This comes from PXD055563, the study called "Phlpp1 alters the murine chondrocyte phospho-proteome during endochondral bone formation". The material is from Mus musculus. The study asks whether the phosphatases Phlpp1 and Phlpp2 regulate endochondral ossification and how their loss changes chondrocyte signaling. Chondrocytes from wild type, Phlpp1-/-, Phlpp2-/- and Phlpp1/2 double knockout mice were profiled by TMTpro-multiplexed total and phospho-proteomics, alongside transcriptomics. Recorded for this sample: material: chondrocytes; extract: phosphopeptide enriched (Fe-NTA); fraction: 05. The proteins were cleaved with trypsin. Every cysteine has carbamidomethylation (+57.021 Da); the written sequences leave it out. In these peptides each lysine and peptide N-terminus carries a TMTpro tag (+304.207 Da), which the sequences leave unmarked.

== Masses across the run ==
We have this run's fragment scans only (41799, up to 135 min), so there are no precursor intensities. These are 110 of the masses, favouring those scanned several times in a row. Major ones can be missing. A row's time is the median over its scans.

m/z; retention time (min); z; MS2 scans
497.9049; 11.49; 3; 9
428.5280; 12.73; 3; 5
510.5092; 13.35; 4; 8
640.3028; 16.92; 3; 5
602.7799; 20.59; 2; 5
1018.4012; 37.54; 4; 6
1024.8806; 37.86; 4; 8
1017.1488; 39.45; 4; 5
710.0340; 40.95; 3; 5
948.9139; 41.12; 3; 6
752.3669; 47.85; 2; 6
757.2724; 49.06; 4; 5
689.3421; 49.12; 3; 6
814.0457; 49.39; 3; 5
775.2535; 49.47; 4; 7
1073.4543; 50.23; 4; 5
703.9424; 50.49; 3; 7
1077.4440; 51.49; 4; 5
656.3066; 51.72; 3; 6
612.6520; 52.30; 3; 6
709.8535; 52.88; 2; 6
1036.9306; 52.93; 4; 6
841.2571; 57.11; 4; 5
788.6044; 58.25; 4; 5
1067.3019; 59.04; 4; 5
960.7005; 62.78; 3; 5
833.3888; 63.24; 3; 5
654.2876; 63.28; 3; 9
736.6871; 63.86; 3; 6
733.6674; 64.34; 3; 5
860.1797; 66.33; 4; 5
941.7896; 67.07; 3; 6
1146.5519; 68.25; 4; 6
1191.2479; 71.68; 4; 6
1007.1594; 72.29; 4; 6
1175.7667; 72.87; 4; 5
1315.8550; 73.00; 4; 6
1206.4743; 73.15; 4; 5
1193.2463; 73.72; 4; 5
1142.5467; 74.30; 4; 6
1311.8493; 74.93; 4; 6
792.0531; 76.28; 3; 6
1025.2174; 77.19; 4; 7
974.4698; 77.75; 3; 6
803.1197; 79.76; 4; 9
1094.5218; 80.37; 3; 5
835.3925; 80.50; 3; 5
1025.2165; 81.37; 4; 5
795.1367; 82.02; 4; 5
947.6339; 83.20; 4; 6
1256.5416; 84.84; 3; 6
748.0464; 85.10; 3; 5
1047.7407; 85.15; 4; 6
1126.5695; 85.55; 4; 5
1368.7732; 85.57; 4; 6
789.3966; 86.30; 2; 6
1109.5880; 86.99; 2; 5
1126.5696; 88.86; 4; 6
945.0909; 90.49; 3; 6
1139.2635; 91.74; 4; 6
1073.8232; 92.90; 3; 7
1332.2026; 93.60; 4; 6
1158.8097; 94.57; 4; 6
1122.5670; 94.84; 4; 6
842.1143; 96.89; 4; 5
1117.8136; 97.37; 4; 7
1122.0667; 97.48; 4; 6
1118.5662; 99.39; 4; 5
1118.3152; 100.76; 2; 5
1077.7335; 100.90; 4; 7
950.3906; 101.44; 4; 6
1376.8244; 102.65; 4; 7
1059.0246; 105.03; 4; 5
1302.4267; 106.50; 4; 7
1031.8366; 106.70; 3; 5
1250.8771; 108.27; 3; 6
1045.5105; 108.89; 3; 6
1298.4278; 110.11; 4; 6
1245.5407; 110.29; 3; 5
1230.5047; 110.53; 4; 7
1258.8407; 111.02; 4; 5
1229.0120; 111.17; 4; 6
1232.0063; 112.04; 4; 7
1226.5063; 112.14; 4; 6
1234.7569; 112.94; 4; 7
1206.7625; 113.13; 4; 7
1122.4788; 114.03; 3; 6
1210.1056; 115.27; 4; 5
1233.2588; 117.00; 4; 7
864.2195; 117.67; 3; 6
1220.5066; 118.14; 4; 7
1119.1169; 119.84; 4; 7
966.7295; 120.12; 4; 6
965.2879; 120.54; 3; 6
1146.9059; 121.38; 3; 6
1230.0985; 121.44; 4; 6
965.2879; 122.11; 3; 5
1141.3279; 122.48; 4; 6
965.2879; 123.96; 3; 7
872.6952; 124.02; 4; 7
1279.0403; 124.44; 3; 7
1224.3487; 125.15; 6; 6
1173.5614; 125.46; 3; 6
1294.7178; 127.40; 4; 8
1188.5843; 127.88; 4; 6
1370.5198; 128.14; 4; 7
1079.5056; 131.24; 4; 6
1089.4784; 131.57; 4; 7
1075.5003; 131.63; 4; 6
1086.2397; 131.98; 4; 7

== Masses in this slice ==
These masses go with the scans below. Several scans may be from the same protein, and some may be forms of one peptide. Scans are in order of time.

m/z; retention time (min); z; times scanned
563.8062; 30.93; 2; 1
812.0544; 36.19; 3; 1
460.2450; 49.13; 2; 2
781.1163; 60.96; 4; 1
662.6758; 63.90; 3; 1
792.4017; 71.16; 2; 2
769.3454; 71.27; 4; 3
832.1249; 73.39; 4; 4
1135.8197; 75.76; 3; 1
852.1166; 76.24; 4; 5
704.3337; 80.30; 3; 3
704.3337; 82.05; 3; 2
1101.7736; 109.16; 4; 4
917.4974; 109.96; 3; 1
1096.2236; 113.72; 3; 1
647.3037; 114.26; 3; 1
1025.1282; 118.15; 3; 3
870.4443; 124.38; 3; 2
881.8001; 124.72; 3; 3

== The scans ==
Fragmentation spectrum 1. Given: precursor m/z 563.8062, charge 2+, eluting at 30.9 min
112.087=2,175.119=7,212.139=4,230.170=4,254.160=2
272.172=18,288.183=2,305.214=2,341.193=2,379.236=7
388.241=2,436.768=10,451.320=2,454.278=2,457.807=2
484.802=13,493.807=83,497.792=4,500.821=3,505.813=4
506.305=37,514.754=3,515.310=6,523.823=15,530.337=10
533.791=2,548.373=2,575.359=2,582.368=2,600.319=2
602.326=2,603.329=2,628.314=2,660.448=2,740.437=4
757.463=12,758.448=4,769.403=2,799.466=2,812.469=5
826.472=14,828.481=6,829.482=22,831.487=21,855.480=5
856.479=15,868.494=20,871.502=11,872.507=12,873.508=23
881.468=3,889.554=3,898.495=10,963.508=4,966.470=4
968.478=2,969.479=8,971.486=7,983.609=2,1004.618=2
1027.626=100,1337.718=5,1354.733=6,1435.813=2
Fragment matches: -
Top candidate: unassigned

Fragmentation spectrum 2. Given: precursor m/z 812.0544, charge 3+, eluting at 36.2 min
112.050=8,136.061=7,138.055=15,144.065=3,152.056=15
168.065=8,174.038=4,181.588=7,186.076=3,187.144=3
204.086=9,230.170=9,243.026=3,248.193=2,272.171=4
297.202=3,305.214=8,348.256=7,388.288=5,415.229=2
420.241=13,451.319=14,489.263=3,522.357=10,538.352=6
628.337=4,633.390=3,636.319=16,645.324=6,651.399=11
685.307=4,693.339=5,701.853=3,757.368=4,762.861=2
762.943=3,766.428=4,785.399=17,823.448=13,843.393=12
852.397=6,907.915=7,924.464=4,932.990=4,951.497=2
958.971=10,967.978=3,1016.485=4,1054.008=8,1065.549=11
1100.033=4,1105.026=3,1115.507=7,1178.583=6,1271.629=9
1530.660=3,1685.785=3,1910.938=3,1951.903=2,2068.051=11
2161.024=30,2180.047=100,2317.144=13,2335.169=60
Fragment matches: 451.319: y1 +K; 522.357: y2 +A; 651.399: y3 +E; 766.428: y4 +D; 823.448: y5 +G; 1065.549: y7 +NQ; 924.464: y15²⁺; 420.241: b1 +D; 685.307: b10²⁺; 633.390: y3-H2O; 958.971: y16-H3PO4²⁺; 489.263: b2-H3PO4; 415.229: b5-H3PO4²⁺; 1271.629: b10-H3PO4; 636.319: b10-H3PO4²⁺; 693.339: b11-H3PO4²⁺; 757.368: b12-H3PO4²⁺; 1685.785: b14-H3PO4; 843.393: b14-H3PO4²⁺; 907.915: b15-H3PO4²⁺; 305.214: cleaved tag
Top candidate: DS[Phospho]RPSQAAGDNQGDEAK
Certainty: likely, 70%
Other possibilities: DSRPS[Phospho]QAAGDNQGDEAK - long shot, 25%

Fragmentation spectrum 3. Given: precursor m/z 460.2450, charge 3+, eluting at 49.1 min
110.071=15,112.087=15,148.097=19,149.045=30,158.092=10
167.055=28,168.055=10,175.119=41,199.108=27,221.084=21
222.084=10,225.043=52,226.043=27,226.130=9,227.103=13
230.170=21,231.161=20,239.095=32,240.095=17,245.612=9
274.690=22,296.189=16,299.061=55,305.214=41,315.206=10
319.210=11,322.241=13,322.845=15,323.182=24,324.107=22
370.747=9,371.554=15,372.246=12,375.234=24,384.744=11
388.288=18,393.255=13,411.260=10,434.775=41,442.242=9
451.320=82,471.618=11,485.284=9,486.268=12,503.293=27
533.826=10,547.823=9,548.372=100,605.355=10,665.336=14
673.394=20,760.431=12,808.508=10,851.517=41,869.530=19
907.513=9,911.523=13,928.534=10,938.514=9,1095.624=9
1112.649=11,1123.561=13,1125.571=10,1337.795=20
Fragment matches: -
Top candidate: unknown

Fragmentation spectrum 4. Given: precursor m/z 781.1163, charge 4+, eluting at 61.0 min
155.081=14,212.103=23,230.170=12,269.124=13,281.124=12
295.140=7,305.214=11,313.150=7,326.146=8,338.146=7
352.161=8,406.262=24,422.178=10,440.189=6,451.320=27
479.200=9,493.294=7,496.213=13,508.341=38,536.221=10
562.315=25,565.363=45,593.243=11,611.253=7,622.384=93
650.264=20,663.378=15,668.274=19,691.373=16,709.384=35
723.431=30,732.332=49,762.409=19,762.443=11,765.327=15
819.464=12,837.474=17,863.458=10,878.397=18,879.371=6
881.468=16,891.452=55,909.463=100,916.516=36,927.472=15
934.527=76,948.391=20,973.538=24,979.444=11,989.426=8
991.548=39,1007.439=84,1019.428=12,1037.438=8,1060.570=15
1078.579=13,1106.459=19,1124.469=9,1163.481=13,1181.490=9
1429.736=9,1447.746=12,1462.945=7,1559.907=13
Fragment matches: 451.320: y1 +K; 508.341: y2 +G; 565.363: y3 +G; 622.384: y4 +G; 723.431: y5 +T; 837.474: y7 +GG; 934.527: y8 +P; 991.548: y9 +G; 1078.579: y10 +S; 1447.746: y15; 406.262: b1 +T; 493.294: b2 +S; 878.397: b5 +S[Phospho]FA; 1007.439: b6 +E; 762.443: y6-H2O; 819.464: y7-H2O; 916.516: y8-H2O; 973.538: y9-H2O; 1060.570: y10-H2O; 1429.736: y15-H2O; 562.315: b3-H3PO4; 709.384: b4-H3PO4; 909.463: b6-H3PO4; 989.426: b6-H2O; 979.444: a6; 155.081: internal-PG; 212.103: internal-PGG; 269.124: internal-PGGG; 313.150: internal-ASGP; 326.146: internal-PGGGG; 305.214: cleaved tag
Top candidate: TSS[Phospho]FAEPGGGGGGGGGGPGGSASGPGGTGGGK
Certainty: very likely, 95%

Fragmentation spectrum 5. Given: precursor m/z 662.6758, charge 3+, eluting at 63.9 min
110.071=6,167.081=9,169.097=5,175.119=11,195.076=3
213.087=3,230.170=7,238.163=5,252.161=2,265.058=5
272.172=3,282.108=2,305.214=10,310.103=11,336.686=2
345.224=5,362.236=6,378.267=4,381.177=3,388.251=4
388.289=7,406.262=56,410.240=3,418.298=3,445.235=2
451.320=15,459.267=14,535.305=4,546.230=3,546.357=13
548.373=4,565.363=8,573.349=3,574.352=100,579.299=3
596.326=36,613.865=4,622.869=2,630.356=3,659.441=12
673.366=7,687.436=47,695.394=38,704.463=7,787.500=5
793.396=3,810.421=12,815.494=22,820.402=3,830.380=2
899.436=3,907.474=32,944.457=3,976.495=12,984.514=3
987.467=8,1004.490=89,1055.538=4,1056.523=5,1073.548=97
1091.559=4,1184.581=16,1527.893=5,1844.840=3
Fragment matches: 175.119: y1 +R; 345.224: y3 +GL; 459.267: y4 +N; 596.326: y5 +H; 695.394: y6 +V; 810.421: y7 +D; 907.474: y8 +P; 406.262: b1 +T; 574.352: b3 +PA; 687.436: b4 +L; 815.494: b5 +Q; 579.299: y5-NH3; 793.396: y7-NH3; 445.235: y8-H2O²⁺; 976.495: y9-H3PO4; 1073.548: y10-H3PO4; 378.267: a1; 546.357: a3; 659.441: a4; 787.500: a5; 169.097: internal-PA; 213.087: internal-PD; 265.058: internal-PS[Phospho]; 410.240: internal-PALQ; 110.071: immonium H; 305.214: cleaved tag
Top candidate: TPALQPS[Phospho]PDVHNGLR
Certainty: near certain, 99%

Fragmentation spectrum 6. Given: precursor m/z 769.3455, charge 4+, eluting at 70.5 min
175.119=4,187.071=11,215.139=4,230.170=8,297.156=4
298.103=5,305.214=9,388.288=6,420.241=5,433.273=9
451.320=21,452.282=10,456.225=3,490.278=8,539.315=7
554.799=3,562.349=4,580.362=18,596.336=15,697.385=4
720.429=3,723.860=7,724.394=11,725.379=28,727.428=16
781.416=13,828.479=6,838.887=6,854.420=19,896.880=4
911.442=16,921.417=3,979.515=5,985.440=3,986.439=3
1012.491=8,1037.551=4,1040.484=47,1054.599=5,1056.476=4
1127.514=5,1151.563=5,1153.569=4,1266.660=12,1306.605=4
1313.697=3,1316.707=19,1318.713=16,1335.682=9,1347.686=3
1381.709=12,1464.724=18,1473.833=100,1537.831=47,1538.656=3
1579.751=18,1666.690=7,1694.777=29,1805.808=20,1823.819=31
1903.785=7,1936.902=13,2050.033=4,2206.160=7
Fragment matches: 451.320: y1 +K; 580.362: y2 +E; 490.278: y5²⁺ +NRE; 554.799: y6²⁺ +E; 1266.660: y8 +GT; 896.880: y12²⁺; 452.282: b1 +F; 539.315: b2 +S; 596.336: b3 +G; 725.379: b4 +E; 854.420: b5 +E; 911.442: b6 +G; 1040.484: b7 +E; 1153.569: b8 +I; 562.349: y2-H2O; 1335.682: y9-H3PO4; 1464.724: y10-H3PO4; 1579.751: y11-H3PO4; 1694.777: y12-H3PO4; 1823.819: y13-H3PO4; 1903.785: y13-H2O; 1936.902: y14-H3PO4; 697.385: a4; 1012.491: a7; 187.071: internal-GE; 305.214: cleaved tag
Top candidate: FSGEEGEIEDDES[Phospho]GTENREEK
Certainty: very likely, 95%

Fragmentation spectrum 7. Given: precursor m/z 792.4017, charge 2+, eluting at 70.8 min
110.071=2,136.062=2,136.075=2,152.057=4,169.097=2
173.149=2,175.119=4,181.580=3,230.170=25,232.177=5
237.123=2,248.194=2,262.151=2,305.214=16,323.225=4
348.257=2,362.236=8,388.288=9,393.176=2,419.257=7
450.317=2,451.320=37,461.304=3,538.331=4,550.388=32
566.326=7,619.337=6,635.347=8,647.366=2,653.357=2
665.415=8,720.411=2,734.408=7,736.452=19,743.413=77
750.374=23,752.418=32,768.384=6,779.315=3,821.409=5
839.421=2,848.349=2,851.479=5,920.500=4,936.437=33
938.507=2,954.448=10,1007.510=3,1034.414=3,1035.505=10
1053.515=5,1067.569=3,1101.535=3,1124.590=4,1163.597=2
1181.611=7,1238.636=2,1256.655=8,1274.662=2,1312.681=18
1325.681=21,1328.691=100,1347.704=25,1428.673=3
Fragment matches: 451.320: y1 +K; 550.388: y2 +V; 665.415: y3 +D; 736.452: y4 +A; 851.479: y5 +D; 362.236: b1 +G; 419.257: b2 +G; 566.326: b3 +F; 848.349: b5 +S[Phospho]D; 1034.414: b7 +AD; 920.500: y6-H3PO4; 1067.569: y7-H3PO4; 1124.590: y8-H3PO4; 635.347: b4-H3PO4; 750.374: b5-H3PO4; 821.409: b6-H3PO4; 936.437: b7-H3PO4; 1035.505: b8-H3PO4; 538.331: a3; 743.413: precursor-H3PO4²⁺; 305.214: cleaved tag
Top candidate: GGFS[Phospho]DADVK
Certainty: near certain, 99%

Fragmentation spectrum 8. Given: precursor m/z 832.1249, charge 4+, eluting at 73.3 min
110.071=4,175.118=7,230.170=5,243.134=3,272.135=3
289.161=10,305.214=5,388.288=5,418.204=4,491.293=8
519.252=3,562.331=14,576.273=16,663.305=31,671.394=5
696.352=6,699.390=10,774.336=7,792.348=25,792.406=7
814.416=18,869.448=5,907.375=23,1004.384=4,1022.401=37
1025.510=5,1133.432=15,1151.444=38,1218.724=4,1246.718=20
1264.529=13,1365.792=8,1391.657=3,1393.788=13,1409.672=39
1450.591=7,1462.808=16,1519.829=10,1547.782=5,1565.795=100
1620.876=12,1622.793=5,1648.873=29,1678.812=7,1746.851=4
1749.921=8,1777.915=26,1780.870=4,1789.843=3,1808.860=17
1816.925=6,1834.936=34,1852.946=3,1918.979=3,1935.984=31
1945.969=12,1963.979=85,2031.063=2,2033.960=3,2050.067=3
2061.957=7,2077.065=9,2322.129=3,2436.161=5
Fragment matches: 175.118: y1 +R; 289.161: y2 +N; 418.204: y3 +E; 519.252: y4 +T; 576.273: y5 +G; 663.305: y6 +S; 792.348: y7 +E; 907.375: y8 +D; 1022.401: y9 +D; 1151.444: y10 +E; 1264.529: y11 +I; 1450.591: y13 +GE; 491.293: b1 +W; 562.331: b2 +A; 699.390: b3 +H; 814.416: b4 +D; 1246.718: b5 +K; 1393.788: b6 +F; 1746.851: b9 +S[Phospho]GE; 2061.957: b12 +EGE; 272.135: y2-NH3; 774.336: y7-H2O; 1004.384: y9-H2O; 1133.432: y10-H2O; 1462.808: b7-H3PO4; 1519.829: b8-H3PO4; 1648.873: b9-H3PO4; 1777.915: b10-H3PO4; 1834.936: b11-H3PO4; 1963.979: b12-H3PO4; 2077.065: b13-H3PO4; 2436.161: b16-H3PO4; 671.394: a3; 1218.724: a5; 1365.792: a6; 2033.960: a12; 243.134: internal-EI; 110.071: immonium H; 305.214: cleaved tag
Top candidate: WAHDKFS[Phospho]GEEGEIEDDESGTENR
Certainty: near certain, 99%

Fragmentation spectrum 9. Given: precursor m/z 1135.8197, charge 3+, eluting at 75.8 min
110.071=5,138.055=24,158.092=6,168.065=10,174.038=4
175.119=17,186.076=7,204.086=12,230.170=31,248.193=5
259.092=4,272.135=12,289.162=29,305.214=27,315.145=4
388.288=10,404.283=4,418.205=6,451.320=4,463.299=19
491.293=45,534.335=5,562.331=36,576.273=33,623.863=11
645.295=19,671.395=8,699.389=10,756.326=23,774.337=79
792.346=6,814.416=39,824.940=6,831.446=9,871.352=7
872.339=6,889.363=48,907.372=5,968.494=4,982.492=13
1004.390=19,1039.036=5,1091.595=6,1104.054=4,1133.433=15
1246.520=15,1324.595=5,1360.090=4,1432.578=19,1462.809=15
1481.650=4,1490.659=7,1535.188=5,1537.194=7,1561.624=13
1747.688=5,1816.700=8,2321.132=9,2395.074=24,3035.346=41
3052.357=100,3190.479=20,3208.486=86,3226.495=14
Against scan 8, this peptide measures about 79.97 Da heavier. Recurring here: that scan's b1, b2, b3, b4, y1, y2, y3 and y5.
Fragment matches: 175.119: y1 +R; 289.162: y2 +N; 418.205: y3 +E; 576.273: y5 +GT; 491.293: b1 +W; 562.331: b2 +A; 699.389: b3 +H; 814.416: b4 +D; 623.863: b5²⁺ +K; 158.092: y1-NH3; 272.135: y2-NH3; 645.295: y6-H3PO4; 774.337: y7-H3PO4; 889.363: y8-H3PO4; 1004.390: y9-H3PO4; 1133.433: y10-H3PO4; 1246.520: y11-H3PO4; 1432.578: y13-H3PO4; 1561.624: y14-H3PO4; 1747.688: y16-H3PO4; 1462.809: b7-H3PO4; 824.940: b9-H3PO4²⁺; 982.492: b12-H3PO4²⁺; 1039.036: b13-H3PO4²⁺; 2321.132: b15-H3PO4; 463.299: a1; 534.335: a2; 671.395: a3; 259.092: internal-EE; 110.071: immonium H; 305.214: cleaved tag
Top candidate: WAHDKFS[Phospho]GEEGEIEDDES[Phospho]GTENR
Certainty: near certain, 98%

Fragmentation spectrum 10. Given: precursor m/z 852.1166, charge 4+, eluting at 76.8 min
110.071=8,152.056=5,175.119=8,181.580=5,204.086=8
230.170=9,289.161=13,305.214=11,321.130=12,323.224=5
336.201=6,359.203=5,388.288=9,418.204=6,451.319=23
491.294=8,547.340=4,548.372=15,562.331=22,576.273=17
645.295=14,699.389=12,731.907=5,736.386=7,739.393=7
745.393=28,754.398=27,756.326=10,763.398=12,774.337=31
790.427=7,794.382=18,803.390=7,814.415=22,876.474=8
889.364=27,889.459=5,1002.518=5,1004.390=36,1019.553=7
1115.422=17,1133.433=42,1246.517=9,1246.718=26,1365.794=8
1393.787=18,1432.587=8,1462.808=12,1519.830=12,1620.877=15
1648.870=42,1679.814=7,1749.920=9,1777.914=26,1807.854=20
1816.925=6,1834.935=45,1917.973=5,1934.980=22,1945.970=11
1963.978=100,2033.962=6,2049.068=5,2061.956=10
Same neutral mass as scan 9, at another charge. The peaks in common include scan 9's b1, b2, b3, b4, y1, y2, y3 and y5.
Fragment matches: 175.119: y1 +R; 289.161: y2 +N; 418.204: y3 +E; 576.273: y5 +GT; 491.294: b1 +W; 562.331: b2 +A; 699.389: b3 +H; 814.415: b4 +D; 1246.718: b5 +K; 1393.787: b6 +F; 2061.956: b12; 645.295: y6-H3PO4; 774.337: y7-H3PO4; 889.364: y8-H3PO4; 1004.390: y9-H3PO4; 1133.433: y10-H3PO4; 1246.517: y11-H3PO4; 1432.587: y13-H3PO4; 1462.808: b7-H3PO4; 731.907: b7-H3PO4²⁺; 1519.830: b8-H3PO4; 1648.870: b9-H3PO4; 1777.914: b10-H3PO4; 889.459: b10-H3PO4²⁺; 1834.935: b11-H3PO4; 1963.978: b12-H3PO4; 1365.794: a6; 2033.962: a12; 110.071: immonium H; 305.214: cleaved tag
Top candidate: WAHDKFS[Phospho]GEEGEIEDDES[Phospho]GTENR
Certainty: near certain, 98%

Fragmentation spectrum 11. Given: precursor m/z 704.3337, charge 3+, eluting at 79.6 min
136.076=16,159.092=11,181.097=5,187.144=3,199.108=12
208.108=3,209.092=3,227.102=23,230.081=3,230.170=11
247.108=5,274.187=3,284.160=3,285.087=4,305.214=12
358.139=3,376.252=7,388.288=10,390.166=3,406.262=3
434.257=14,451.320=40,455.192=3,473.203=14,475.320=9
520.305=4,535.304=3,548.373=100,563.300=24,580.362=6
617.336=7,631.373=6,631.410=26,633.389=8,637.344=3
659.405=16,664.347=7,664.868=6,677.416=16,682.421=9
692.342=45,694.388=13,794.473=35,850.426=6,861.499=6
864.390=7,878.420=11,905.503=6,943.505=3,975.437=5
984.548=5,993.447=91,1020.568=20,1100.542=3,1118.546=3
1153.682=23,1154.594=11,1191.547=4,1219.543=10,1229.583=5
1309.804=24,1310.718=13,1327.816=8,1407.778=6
Fragment matches: 451.320: y1 +K; 548.373: y2 +P; 1118.546: y6; 434.257: b1 +E; 563.300: b2 +E; 692.342: b3 +E; 878.420: b4 +W; 993.447: b5 +D; 1219.543: b7 +PE; 631.410: y3-H3PO4; 794.473: y4-H3PO4; 1020.568: y6-H3PO4; 1100.542: y6-H2O; 975.437: b5-H2O; 406.262: a1; 535.304: a2; 664.347: a3; 850.426: a4; 1191.547: a7; 199.108: internal-PE-CO; 209.092: internal-PE-H2O; 227.102: internal-PE; 390.166: internal-PEY; 136.076: immonium Y; 159.092: immonium W; 305.214: cleaved tag
Top candidate: EEEWDPEYT[Phospho]PK
Certainty: near certain, 99%

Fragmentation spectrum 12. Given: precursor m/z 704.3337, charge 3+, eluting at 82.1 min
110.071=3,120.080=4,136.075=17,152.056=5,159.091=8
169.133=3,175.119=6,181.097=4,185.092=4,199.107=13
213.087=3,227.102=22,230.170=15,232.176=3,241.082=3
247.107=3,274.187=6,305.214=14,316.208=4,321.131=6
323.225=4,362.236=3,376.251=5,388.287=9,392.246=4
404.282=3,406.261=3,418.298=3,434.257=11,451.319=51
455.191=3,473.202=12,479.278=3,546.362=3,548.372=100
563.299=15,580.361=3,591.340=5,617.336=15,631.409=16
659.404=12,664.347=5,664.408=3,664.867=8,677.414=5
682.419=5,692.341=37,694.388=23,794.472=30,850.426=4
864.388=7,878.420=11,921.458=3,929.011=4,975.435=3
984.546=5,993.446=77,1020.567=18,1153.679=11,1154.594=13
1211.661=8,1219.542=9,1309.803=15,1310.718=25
Same precursor as scan 11, but 3 min later. Shared peaks include that scan's b1, b2, b3, b4, b5, b7, y1 and y2.
Fragment matches: 451.319: y1 +K; 548.372: y2 +P; 434.257: b1 +E; 563.299: b2 +E; 692.341: b3 +E; 878.420: b4 +W; 993.446: b5 +D; 1219.542: b7 +PE; 631.409: y3-H3PO4; 316.208: y3-H3PO4²⁺; 794.472: y4-H3PO4; 1020.567: y6-H3PO4; 975.435: b5-H2O; 406.261: a1; 664.347: a3; 850.426: a4; 185.092: internal-DP-CO; 199.107: internal-PE-CO; 213.087: internal-DP; 227.102: internal-PE; 136.075: immonium Y; 159.091: immonium W; 305.214: cleaved tag
Top candidate: EEEWDPEYT[Phospho]PK
Certainty: near certain, 99%

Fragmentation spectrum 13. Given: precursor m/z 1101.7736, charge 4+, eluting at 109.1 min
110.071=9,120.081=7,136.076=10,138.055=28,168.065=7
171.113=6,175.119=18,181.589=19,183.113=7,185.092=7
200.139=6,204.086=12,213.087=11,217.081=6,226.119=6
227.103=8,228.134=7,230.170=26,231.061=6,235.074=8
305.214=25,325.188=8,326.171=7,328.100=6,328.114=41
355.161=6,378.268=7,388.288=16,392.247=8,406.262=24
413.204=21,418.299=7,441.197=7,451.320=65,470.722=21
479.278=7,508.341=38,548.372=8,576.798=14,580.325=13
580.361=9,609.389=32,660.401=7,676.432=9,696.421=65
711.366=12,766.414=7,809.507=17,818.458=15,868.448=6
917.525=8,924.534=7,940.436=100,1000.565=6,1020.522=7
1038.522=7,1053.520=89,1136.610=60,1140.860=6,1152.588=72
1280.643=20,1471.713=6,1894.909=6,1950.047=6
Fragment matches: 451.320: y1 +K; 508.341: y2 +G; 609.389: y3 +T; 696.421: y4 +S; 809.507: y5 +I; 924.534: y6 +D; 1136.610: y8 +PD; 392.247: b1 +S; 326.171: internal-EVP; 328.114: internal-PDD; 441.197: internal-EVPD; 305.214: cleaved tag
Top candidate: SM[Oxidation]S[Phospho]MNDLVQSMVLAGGQWTGSTENLEVPDDISTGK at M+2
Certainty: long shot, 10%
Other possibilities: SMS[Phospho]M[Oxidation]NDLVQSMVLAGGQWTGSTENLEVPDDISTGK at M+2 - long shot, 10%; SM[Oxidation]S[Phospho]MN[Deamidated]DLVQSMVLAGGQWTGSTENLEVPDDISTGK at M+1 - long shot, 10%; SM[Oxidation]S[Phospho]MNDLVQSMVLAGGQWTGSTEN[Deamidated]LEVPDDISTGK at M+1 - long shot, 10%

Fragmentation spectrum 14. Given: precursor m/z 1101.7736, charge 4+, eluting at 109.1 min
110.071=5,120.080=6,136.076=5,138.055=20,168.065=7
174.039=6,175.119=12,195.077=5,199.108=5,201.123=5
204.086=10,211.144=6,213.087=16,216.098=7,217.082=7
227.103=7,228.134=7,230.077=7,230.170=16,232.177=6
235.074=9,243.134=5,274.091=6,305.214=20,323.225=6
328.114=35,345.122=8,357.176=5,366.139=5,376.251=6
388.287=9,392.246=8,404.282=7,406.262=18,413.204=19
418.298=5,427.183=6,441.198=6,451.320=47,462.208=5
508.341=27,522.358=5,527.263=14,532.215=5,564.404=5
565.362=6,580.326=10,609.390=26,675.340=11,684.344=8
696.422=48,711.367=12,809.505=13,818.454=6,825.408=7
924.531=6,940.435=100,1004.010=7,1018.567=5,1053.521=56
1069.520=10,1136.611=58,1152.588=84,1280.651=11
Fragment matches: 451.320: y1 +K; 508.341: y2 +G; 609.390: y3 +T; 696.422: y4 +S; 809.505: y5 +I; 924.531: y6 +D; 1136.611: y8 +PD; 392.246: b1 +S; 328.114: internal-PDD; 357.176: internal-ENL; 427.183: internal-VPDD; 441.198: internal-EVPD; 305.214: cleaved tag
Top candidate: SM[Oxidation]S[Phospho]MNDLVQSMVLAGGQWTGSTENLEVPDDISTGK at M+2
Certainty: long shot, 10%
Other possibilities: SMS[Phospho]M[Oxidation]NDLVQSMVLAGGQWTGSTENLEVPDDISTGK at M+2 - long shot, 10%; SM[Oxidation]S[Phospho]MN[Deamidated]DLVQSMVLAGGQWTGSTENLEVPDDISTGK at M+1 - long shot, 10%; SM[Oxidation]S[Phospho]MNDLVQSMVLAGGQWTGSTEN[Deamidated]LEVPDDISTGK at M+1 - long shot, 10%

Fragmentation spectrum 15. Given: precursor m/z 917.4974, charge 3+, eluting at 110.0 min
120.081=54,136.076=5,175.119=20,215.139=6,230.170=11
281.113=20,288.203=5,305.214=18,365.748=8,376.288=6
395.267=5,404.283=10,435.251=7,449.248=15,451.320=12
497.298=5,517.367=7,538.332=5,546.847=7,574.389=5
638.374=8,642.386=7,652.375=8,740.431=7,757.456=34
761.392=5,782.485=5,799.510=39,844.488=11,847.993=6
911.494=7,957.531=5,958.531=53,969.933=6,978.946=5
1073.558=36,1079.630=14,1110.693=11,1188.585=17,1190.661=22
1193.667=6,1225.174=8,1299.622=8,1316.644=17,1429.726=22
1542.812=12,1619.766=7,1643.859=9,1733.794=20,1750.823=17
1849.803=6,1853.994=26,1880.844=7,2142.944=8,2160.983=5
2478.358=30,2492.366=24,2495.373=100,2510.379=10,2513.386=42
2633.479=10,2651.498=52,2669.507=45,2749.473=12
Fragment matches: 175.119: y1 +R; 288.203: y2 +L; 757.456: y7; 844.488: y8 +S; 958.531: y9 +N; 1073.558: y10 +D; 1188.585: y11 +D; 1316.644: y12 +Q; 1429.726: y13 +L; 1542.812: y14 +I; 1643.859: y15 +T; 1853.994: y17 +PL; 404.283: b1 +V; 517.367: b2 +L; 574.389: b3 +G; 365.748: b4²⁺ +R; 449.248: b5²⁺ +S[Phospho]; 740.431: y7-NH3; 1299.622: y12-NH3; 799.510: b5-H3PO4; 1110.693: b8-H3PO4; 1190.661: b8-H2O; 652.375: b9-H2O²⁺; 847.993: b13-H3PO4²⁺; 376.288: a1; 911.494: precursor-H2O³⁺; 215.139: internal-LT; 305.214: cleaved tag
Top candidate: VLGRS[Phospho]PLTILQDDNSPGTLTLR
Certainty: near certain, 99%

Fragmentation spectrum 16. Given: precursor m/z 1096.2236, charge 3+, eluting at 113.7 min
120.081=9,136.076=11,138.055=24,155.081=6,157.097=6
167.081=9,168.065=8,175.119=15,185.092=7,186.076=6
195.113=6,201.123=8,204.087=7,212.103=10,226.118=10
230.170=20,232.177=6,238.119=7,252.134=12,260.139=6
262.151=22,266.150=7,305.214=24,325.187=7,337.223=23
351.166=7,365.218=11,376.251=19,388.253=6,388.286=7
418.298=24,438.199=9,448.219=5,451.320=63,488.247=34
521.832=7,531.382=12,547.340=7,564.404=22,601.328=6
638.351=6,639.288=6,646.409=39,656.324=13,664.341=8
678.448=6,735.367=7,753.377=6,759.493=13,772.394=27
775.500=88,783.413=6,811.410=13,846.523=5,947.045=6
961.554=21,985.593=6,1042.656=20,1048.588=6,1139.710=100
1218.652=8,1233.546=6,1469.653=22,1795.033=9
Fragment matches: 175.119: y1 +R; 418.298: b1 +L; 531.382: b2 +L; 759.493: b4 +EV; 846.523: b5 +S; 1042.656: b7 +VP; 226.118: internal-PGA; 252.134: internal-PPG; 120.081: immonium F; 305.214: cleaved tag
Top candidate: LLEVSVPPGALDCWVFLS[Phospho]CLEVLQ[Deamidated]R at M+1
Certainty: toss-up, 40%
Other possibilities: DLLLSHRNCLLPEDQLT[Phospho]ICCK - long shot, 10%

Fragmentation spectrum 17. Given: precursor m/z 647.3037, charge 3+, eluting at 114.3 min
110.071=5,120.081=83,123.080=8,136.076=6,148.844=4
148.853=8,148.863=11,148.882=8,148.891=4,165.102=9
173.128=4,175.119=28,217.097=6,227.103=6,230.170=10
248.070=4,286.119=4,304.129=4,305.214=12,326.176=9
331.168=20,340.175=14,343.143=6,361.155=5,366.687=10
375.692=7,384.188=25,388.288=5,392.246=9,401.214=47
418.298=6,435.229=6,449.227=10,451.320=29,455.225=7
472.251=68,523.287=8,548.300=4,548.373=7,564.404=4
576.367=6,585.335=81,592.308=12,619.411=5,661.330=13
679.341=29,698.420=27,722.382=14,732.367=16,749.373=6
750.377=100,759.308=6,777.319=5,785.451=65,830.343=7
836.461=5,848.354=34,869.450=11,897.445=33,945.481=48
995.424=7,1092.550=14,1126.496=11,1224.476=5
Fragment matches: 175.119: y1 +R; 401.214: y3 +PE; 472.251: y4 +A; 585.335: y5 +L; 698.420: y6 +L; 785.451: y7 +S; 945.481: y8 +C; 1092.550: y9 +F; 392.246: b1 +S; 523.287: b2 +M; 777.319: b4 +S[Phospho]S; 848.354: b5 +A; 995.424: b6 +F; 384.188: y3-NH3; 455.225: y4-NH3; 592.308: b3-H3PO4; 679.341: b4-H3PO4; 759.308: b4-H2O; 750.377: b5-H3PO4; 830.343: b5-H2O; 897.445: b6-H3PO4; 1224.476: b8-H2O; 227.103: internal-PE; 248.070: internal-CS; 343.143: internal-CSL-H2O; 361.155: internal-CSL; 120.081: immonium F; 305.214: cleaved tag
Top candidate: SMS[Phospho]SAFCSLLAPER
Certainty: very likely, 95%

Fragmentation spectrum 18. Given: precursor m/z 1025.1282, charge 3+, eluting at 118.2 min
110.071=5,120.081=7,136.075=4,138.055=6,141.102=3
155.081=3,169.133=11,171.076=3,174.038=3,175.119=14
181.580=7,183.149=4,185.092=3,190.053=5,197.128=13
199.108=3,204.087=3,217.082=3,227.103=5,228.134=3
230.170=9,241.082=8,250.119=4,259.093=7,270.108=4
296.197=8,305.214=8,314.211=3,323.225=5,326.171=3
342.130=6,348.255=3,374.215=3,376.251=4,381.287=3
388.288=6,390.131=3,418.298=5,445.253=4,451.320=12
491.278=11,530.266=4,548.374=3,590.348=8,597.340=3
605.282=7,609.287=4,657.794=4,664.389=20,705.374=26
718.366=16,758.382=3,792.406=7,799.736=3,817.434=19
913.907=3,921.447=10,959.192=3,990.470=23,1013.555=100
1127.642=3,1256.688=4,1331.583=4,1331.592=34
Fragment matches: 175.119: y1 +R; 374.215: y4 +AAG; 445.253: y5 +A; 605.282: y6 +C; 718.366: y7 +I; 817.434: y8 +V; 1013.555: y10 +PV; 376.251: b1 +A; 491.278: b2 +D; 590.348: b3 +V; 705.374: b4 +D; 792.406: b5 +S; 921.447: b6 +E; 990.470: b7-H3PO4; 1331.592: b10-H3PO4; 348.255: a1; 169.133: internal-PV-CO; 197.128: internal-PV; 199.108: internal-PE-CO; 217.082: internal-SE; 227.103: internal-PE; 241.082: internal-EE-H2O; 259.093: internal-EE; 296.197: internal-PVV; 342.130: internal-PED; 390.131: internal-MEE; 305.214: cleaved tag
Top candidate: ADVDSES[Phospho]PEDMEEEIPVVICAAAGR
Certainty: near certain, 99%

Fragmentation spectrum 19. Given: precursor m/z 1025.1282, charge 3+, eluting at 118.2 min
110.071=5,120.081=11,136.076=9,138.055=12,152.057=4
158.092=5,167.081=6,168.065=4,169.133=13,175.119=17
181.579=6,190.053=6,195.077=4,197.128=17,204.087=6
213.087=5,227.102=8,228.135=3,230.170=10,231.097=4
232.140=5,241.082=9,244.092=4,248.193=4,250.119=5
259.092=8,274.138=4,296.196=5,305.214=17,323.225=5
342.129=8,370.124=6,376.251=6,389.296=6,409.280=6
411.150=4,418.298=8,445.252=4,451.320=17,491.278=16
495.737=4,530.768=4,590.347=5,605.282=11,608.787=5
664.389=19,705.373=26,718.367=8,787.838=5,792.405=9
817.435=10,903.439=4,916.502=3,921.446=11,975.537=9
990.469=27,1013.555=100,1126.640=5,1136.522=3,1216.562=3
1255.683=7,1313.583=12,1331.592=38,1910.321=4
Same precursor as scan 18 and at about the same time. Recurring here: scan 18's b5, b6, y1, y5, y6, y7, y8 and y10.
Fragment matches: 175.119: y1 +R; 232.140: y2 +G; 445.252: y5 +AAA; 605.282: y6 +C; 718.367: y7 +I; 817.435: y8 +V; 916.502: y9 +V; 1013.555: y10 +P; 1126.640: y11 +I; 1255.683: y12 +E; 376.251: b1 +A; 491.278: b2 +D; 590.347: b3 +V; 705.373: b4 +D; 792.405: b5 +S; 921.446: b6 +E; 158.092: y1-NH3; 903.439: b6-H2O; 990.469: b7-H3PO4; 1216.562: b9-H3PO4; 1331.592: b10-H3PO4; 169.133: internal-PV-CO; 197.128: internal-PV; 227.102: internal-PE; 231.097: internal-EE-CO; 241.082: internal-EE-H2O; 259.092: internal-EE; 296.196: internal-PVV; 342.129: internal-PED; 409.280: internal-IPVV; 305.214: cleaved tag
Top candidate: ADVDSES[Phospho]PEDMEEEIPVVICAAAGR
Certainty: near certain, 99%

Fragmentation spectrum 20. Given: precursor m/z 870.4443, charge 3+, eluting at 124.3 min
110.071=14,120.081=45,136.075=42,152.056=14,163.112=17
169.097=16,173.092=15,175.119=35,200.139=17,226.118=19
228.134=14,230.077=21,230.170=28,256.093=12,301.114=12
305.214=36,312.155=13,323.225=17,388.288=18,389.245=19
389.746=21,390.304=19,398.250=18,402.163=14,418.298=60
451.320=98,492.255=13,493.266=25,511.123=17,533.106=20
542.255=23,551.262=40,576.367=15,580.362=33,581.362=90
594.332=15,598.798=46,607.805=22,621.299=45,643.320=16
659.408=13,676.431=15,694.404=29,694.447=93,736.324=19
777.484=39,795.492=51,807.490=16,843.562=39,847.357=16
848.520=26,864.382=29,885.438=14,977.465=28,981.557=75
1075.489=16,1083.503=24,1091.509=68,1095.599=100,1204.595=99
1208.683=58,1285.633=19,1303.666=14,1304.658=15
Fragment matches: 175.119: y1 +R; 418.298: b1 +I; 581.362: b2 +Y; 694.447: b3 +L; 795.492: b4 +T; 981.557: b6 +AD; 1095.599: b7 +N; 1208.683: b8 +L; 492.255: y4-H3PO4; 621.299: y5-H3PO4; 736.324: y6-H3PO4; 864.382: y7-H3PO4; 977.465: y8-H3PO4; 1091.509: y9-H3PO4; 1204.595: y10-H3PO4; 1303.666: y11-H3PO4; 676.431: b3-H2O; 777.484: b4-H2O; 848.520: b5-H2O; 390.304: a1; 173.092: internal-TA; 200.139: internal-NL-CO; 228.134: internal-NL; 230.077: internal-DN; 301.114: internal-ADN; 402.163: internal-TADN; 120.081: immonium F; 136.075: immonium Y; 305.214: cleaved tag; 1304.658: y11-H3PO4 13C
Top candidate: IYLTADNLVLNLQDES[Phospho]FTR
Certainty: likely, 65%
Other possibilities: IYLTADNLVLNLQDESFT[Phospho]R - long shot, 35%

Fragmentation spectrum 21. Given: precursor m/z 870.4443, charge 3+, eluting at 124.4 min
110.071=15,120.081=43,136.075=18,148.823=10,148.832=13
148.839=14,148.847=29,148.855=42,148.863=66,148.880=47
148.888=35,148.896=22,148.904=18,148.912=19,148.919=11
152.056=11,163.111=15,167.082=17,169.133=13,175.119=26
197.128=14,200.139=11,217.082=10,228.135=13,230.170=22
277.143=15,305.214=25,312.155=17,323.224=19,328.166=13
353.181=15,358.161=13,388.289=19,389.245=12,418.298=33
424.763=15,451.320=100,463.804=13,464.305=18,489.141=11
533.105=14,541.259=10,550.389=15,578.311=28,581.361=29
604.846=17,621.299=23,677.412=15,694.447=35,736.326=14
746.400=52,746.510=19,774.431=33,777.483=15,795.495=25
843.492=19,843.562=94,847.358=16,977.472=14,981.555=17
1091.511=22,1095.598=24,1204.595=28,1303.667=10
Fragment matches: 175.119: y1 +R; 418.298: b1 +I; 581.361: b2 +Y; 694.447: b3 +L; 795.495: b4 +T; 981.555: b6 +AD; 1095.598: b7 +N; 621.299: y5-H3PO4; 736.326: y6-H3PO4; 977.472: y8-H3PO4; 1091.511: y9-H3PO4; 1204.595: y10-H3PO4; 1303.667: y11-H3PO4; 777.483: b4-H2O; 120.081: immonium F; 136.075: immonium Y; 305.214: cleaved tag
Top candidate: IYLTADNLVLNLQDES[Phospho]FTR
Certainty: likely, 80%
Other possibilities: IYLTADNLVLNLQDESFT[Phospho]R - long shot, 20%

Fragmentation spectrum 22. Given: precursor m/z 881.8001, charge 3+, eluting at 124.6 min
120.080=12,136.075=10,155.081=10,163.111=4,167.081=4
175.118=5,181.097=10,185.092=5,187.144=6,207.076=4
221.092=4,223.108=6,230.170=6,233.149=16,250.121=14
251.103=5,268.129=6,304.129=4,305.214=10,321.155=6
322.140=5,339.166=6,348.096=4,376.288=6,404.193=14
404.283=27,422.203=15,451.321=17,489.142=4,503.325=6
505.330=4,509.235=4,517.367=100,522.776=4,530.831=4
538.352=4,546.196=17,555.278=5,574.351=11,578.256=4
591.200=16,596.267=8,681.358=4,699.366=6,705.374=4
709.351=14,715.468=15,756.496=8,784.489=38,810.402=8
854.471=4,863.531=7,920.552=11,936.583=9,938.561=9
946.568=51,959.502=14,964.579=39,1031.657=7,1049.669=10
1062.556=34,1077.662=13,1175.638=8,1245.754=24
Fragment matches: 233.149: y2 +TI; 959.502: y10; 404.283: b1 +V; 517.367: b2 +L; 715.468: b4 +PT; 784.489: b5-H3PO4; 1062.556: b7-H2O; 1175.638: b8-H2O; 376.288: a1; 304.129: internal-SYA-H2O; 322.140: internal-SYA; 339.166: internal-PGPS; 136.075: immonium Y; 305.214: cleaved tag
Top candidate: VLPTS[Phospho]PTLVSYAAPGPSTSSITI
Certainty: likely, 80%

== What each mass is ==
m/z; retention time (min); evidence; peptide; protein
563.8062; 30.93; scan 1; unlabelled; -
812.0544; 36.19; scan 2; DS[Phospho]RPSQAAGDNQGDEAK (site uncertain); Thrap3
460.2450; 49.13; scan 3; unlabelled; -
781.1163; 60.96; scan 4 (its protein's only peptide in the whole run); TSS[Phospho]FAEPGGGGGGGGGGPGGSASGPGGTGGGK; Gsk3a (rests on one peptide)
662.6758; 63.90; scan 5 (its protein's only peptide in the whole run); TPALQPS[Phospho]PDVHNGLR; Zc3h11a (rests on one peptide)
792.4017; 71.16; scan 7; GGFS[Phospho]DADVK; Thrap3
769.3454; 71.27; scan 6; FSGEEGEIEDDES[Phospho]GTENREEK; Thrap3
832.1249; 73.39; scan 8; WAHDKFS[Phospho]GEEGEIEDDESGTENR; Thrap3
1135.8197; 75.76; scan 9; WAHDKFS[Phospho]GEEGEIEDDES[Phospho]GTENR; Thrap3
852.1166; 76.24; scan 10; WAHDKFS[Phospho]GEEGEIEDDES[Phospho]GTENR; Thrap3
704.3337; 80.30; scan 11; EEEWDPEYT[Phospho]PK; Thrap3 (or a close relative)
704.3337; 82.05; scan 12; EEEWDPEYT[Phospho]PK; Thrap3 (or a close relative)
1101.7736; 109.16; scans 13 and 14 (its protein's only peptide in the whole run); SM[Oxidation]S[Phospho]MNDLVQSMVLAGGQWTGSTENLEVPDDISTGK at M+2 (only a guess); Ccdc88a, if the peptide is right (rests on one peptide)
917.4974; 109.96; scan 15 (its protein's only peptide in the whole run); VLGRS[Phospho]PLTILQDDNSPGTLTLR; Cdca3 (rests on one peptide)
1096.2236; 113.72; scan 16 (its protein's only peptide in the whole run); LLEVSVPPGALDCWVFLS[Phospho]CLEVLQ[Deamidated]R at M+1 (only a guess); Trappc10, if the peptide is right (rests on one peptide)
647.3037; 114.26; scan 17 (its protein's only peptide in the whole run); SMS[Phospho]SAFCSLLAPER; Rin1 (rests on one peptide)
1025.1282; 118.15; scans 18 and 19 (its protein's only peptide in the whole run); ADVDSES[Phospho]PEDMEEEIPVVICAAAGR; Glt8d2 (rests on one peptide)
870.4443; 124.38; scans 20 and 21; IYLTADNLVLNLQDES[Phospho]FTR (site uncertain); Phb2
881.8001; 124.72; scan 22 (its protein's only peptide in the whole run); VLPTS[Phospho]PTLVSYAAPGPSTSSITI (uncertain); Rgp1, if the peptide is right (rests on one peptide)

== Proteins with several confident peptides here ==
- Scans 2, 6, 7, 8, 9, 10, 11 and 12: 5 peptides of Thyroid hormone receptor-associated protein 3 (Thrap3, Q569Z6). These scans cover residues 186-202, 376-384, 862-872 and 918-943 of its 951 residues. 1 of the peptides could also come from a close relative.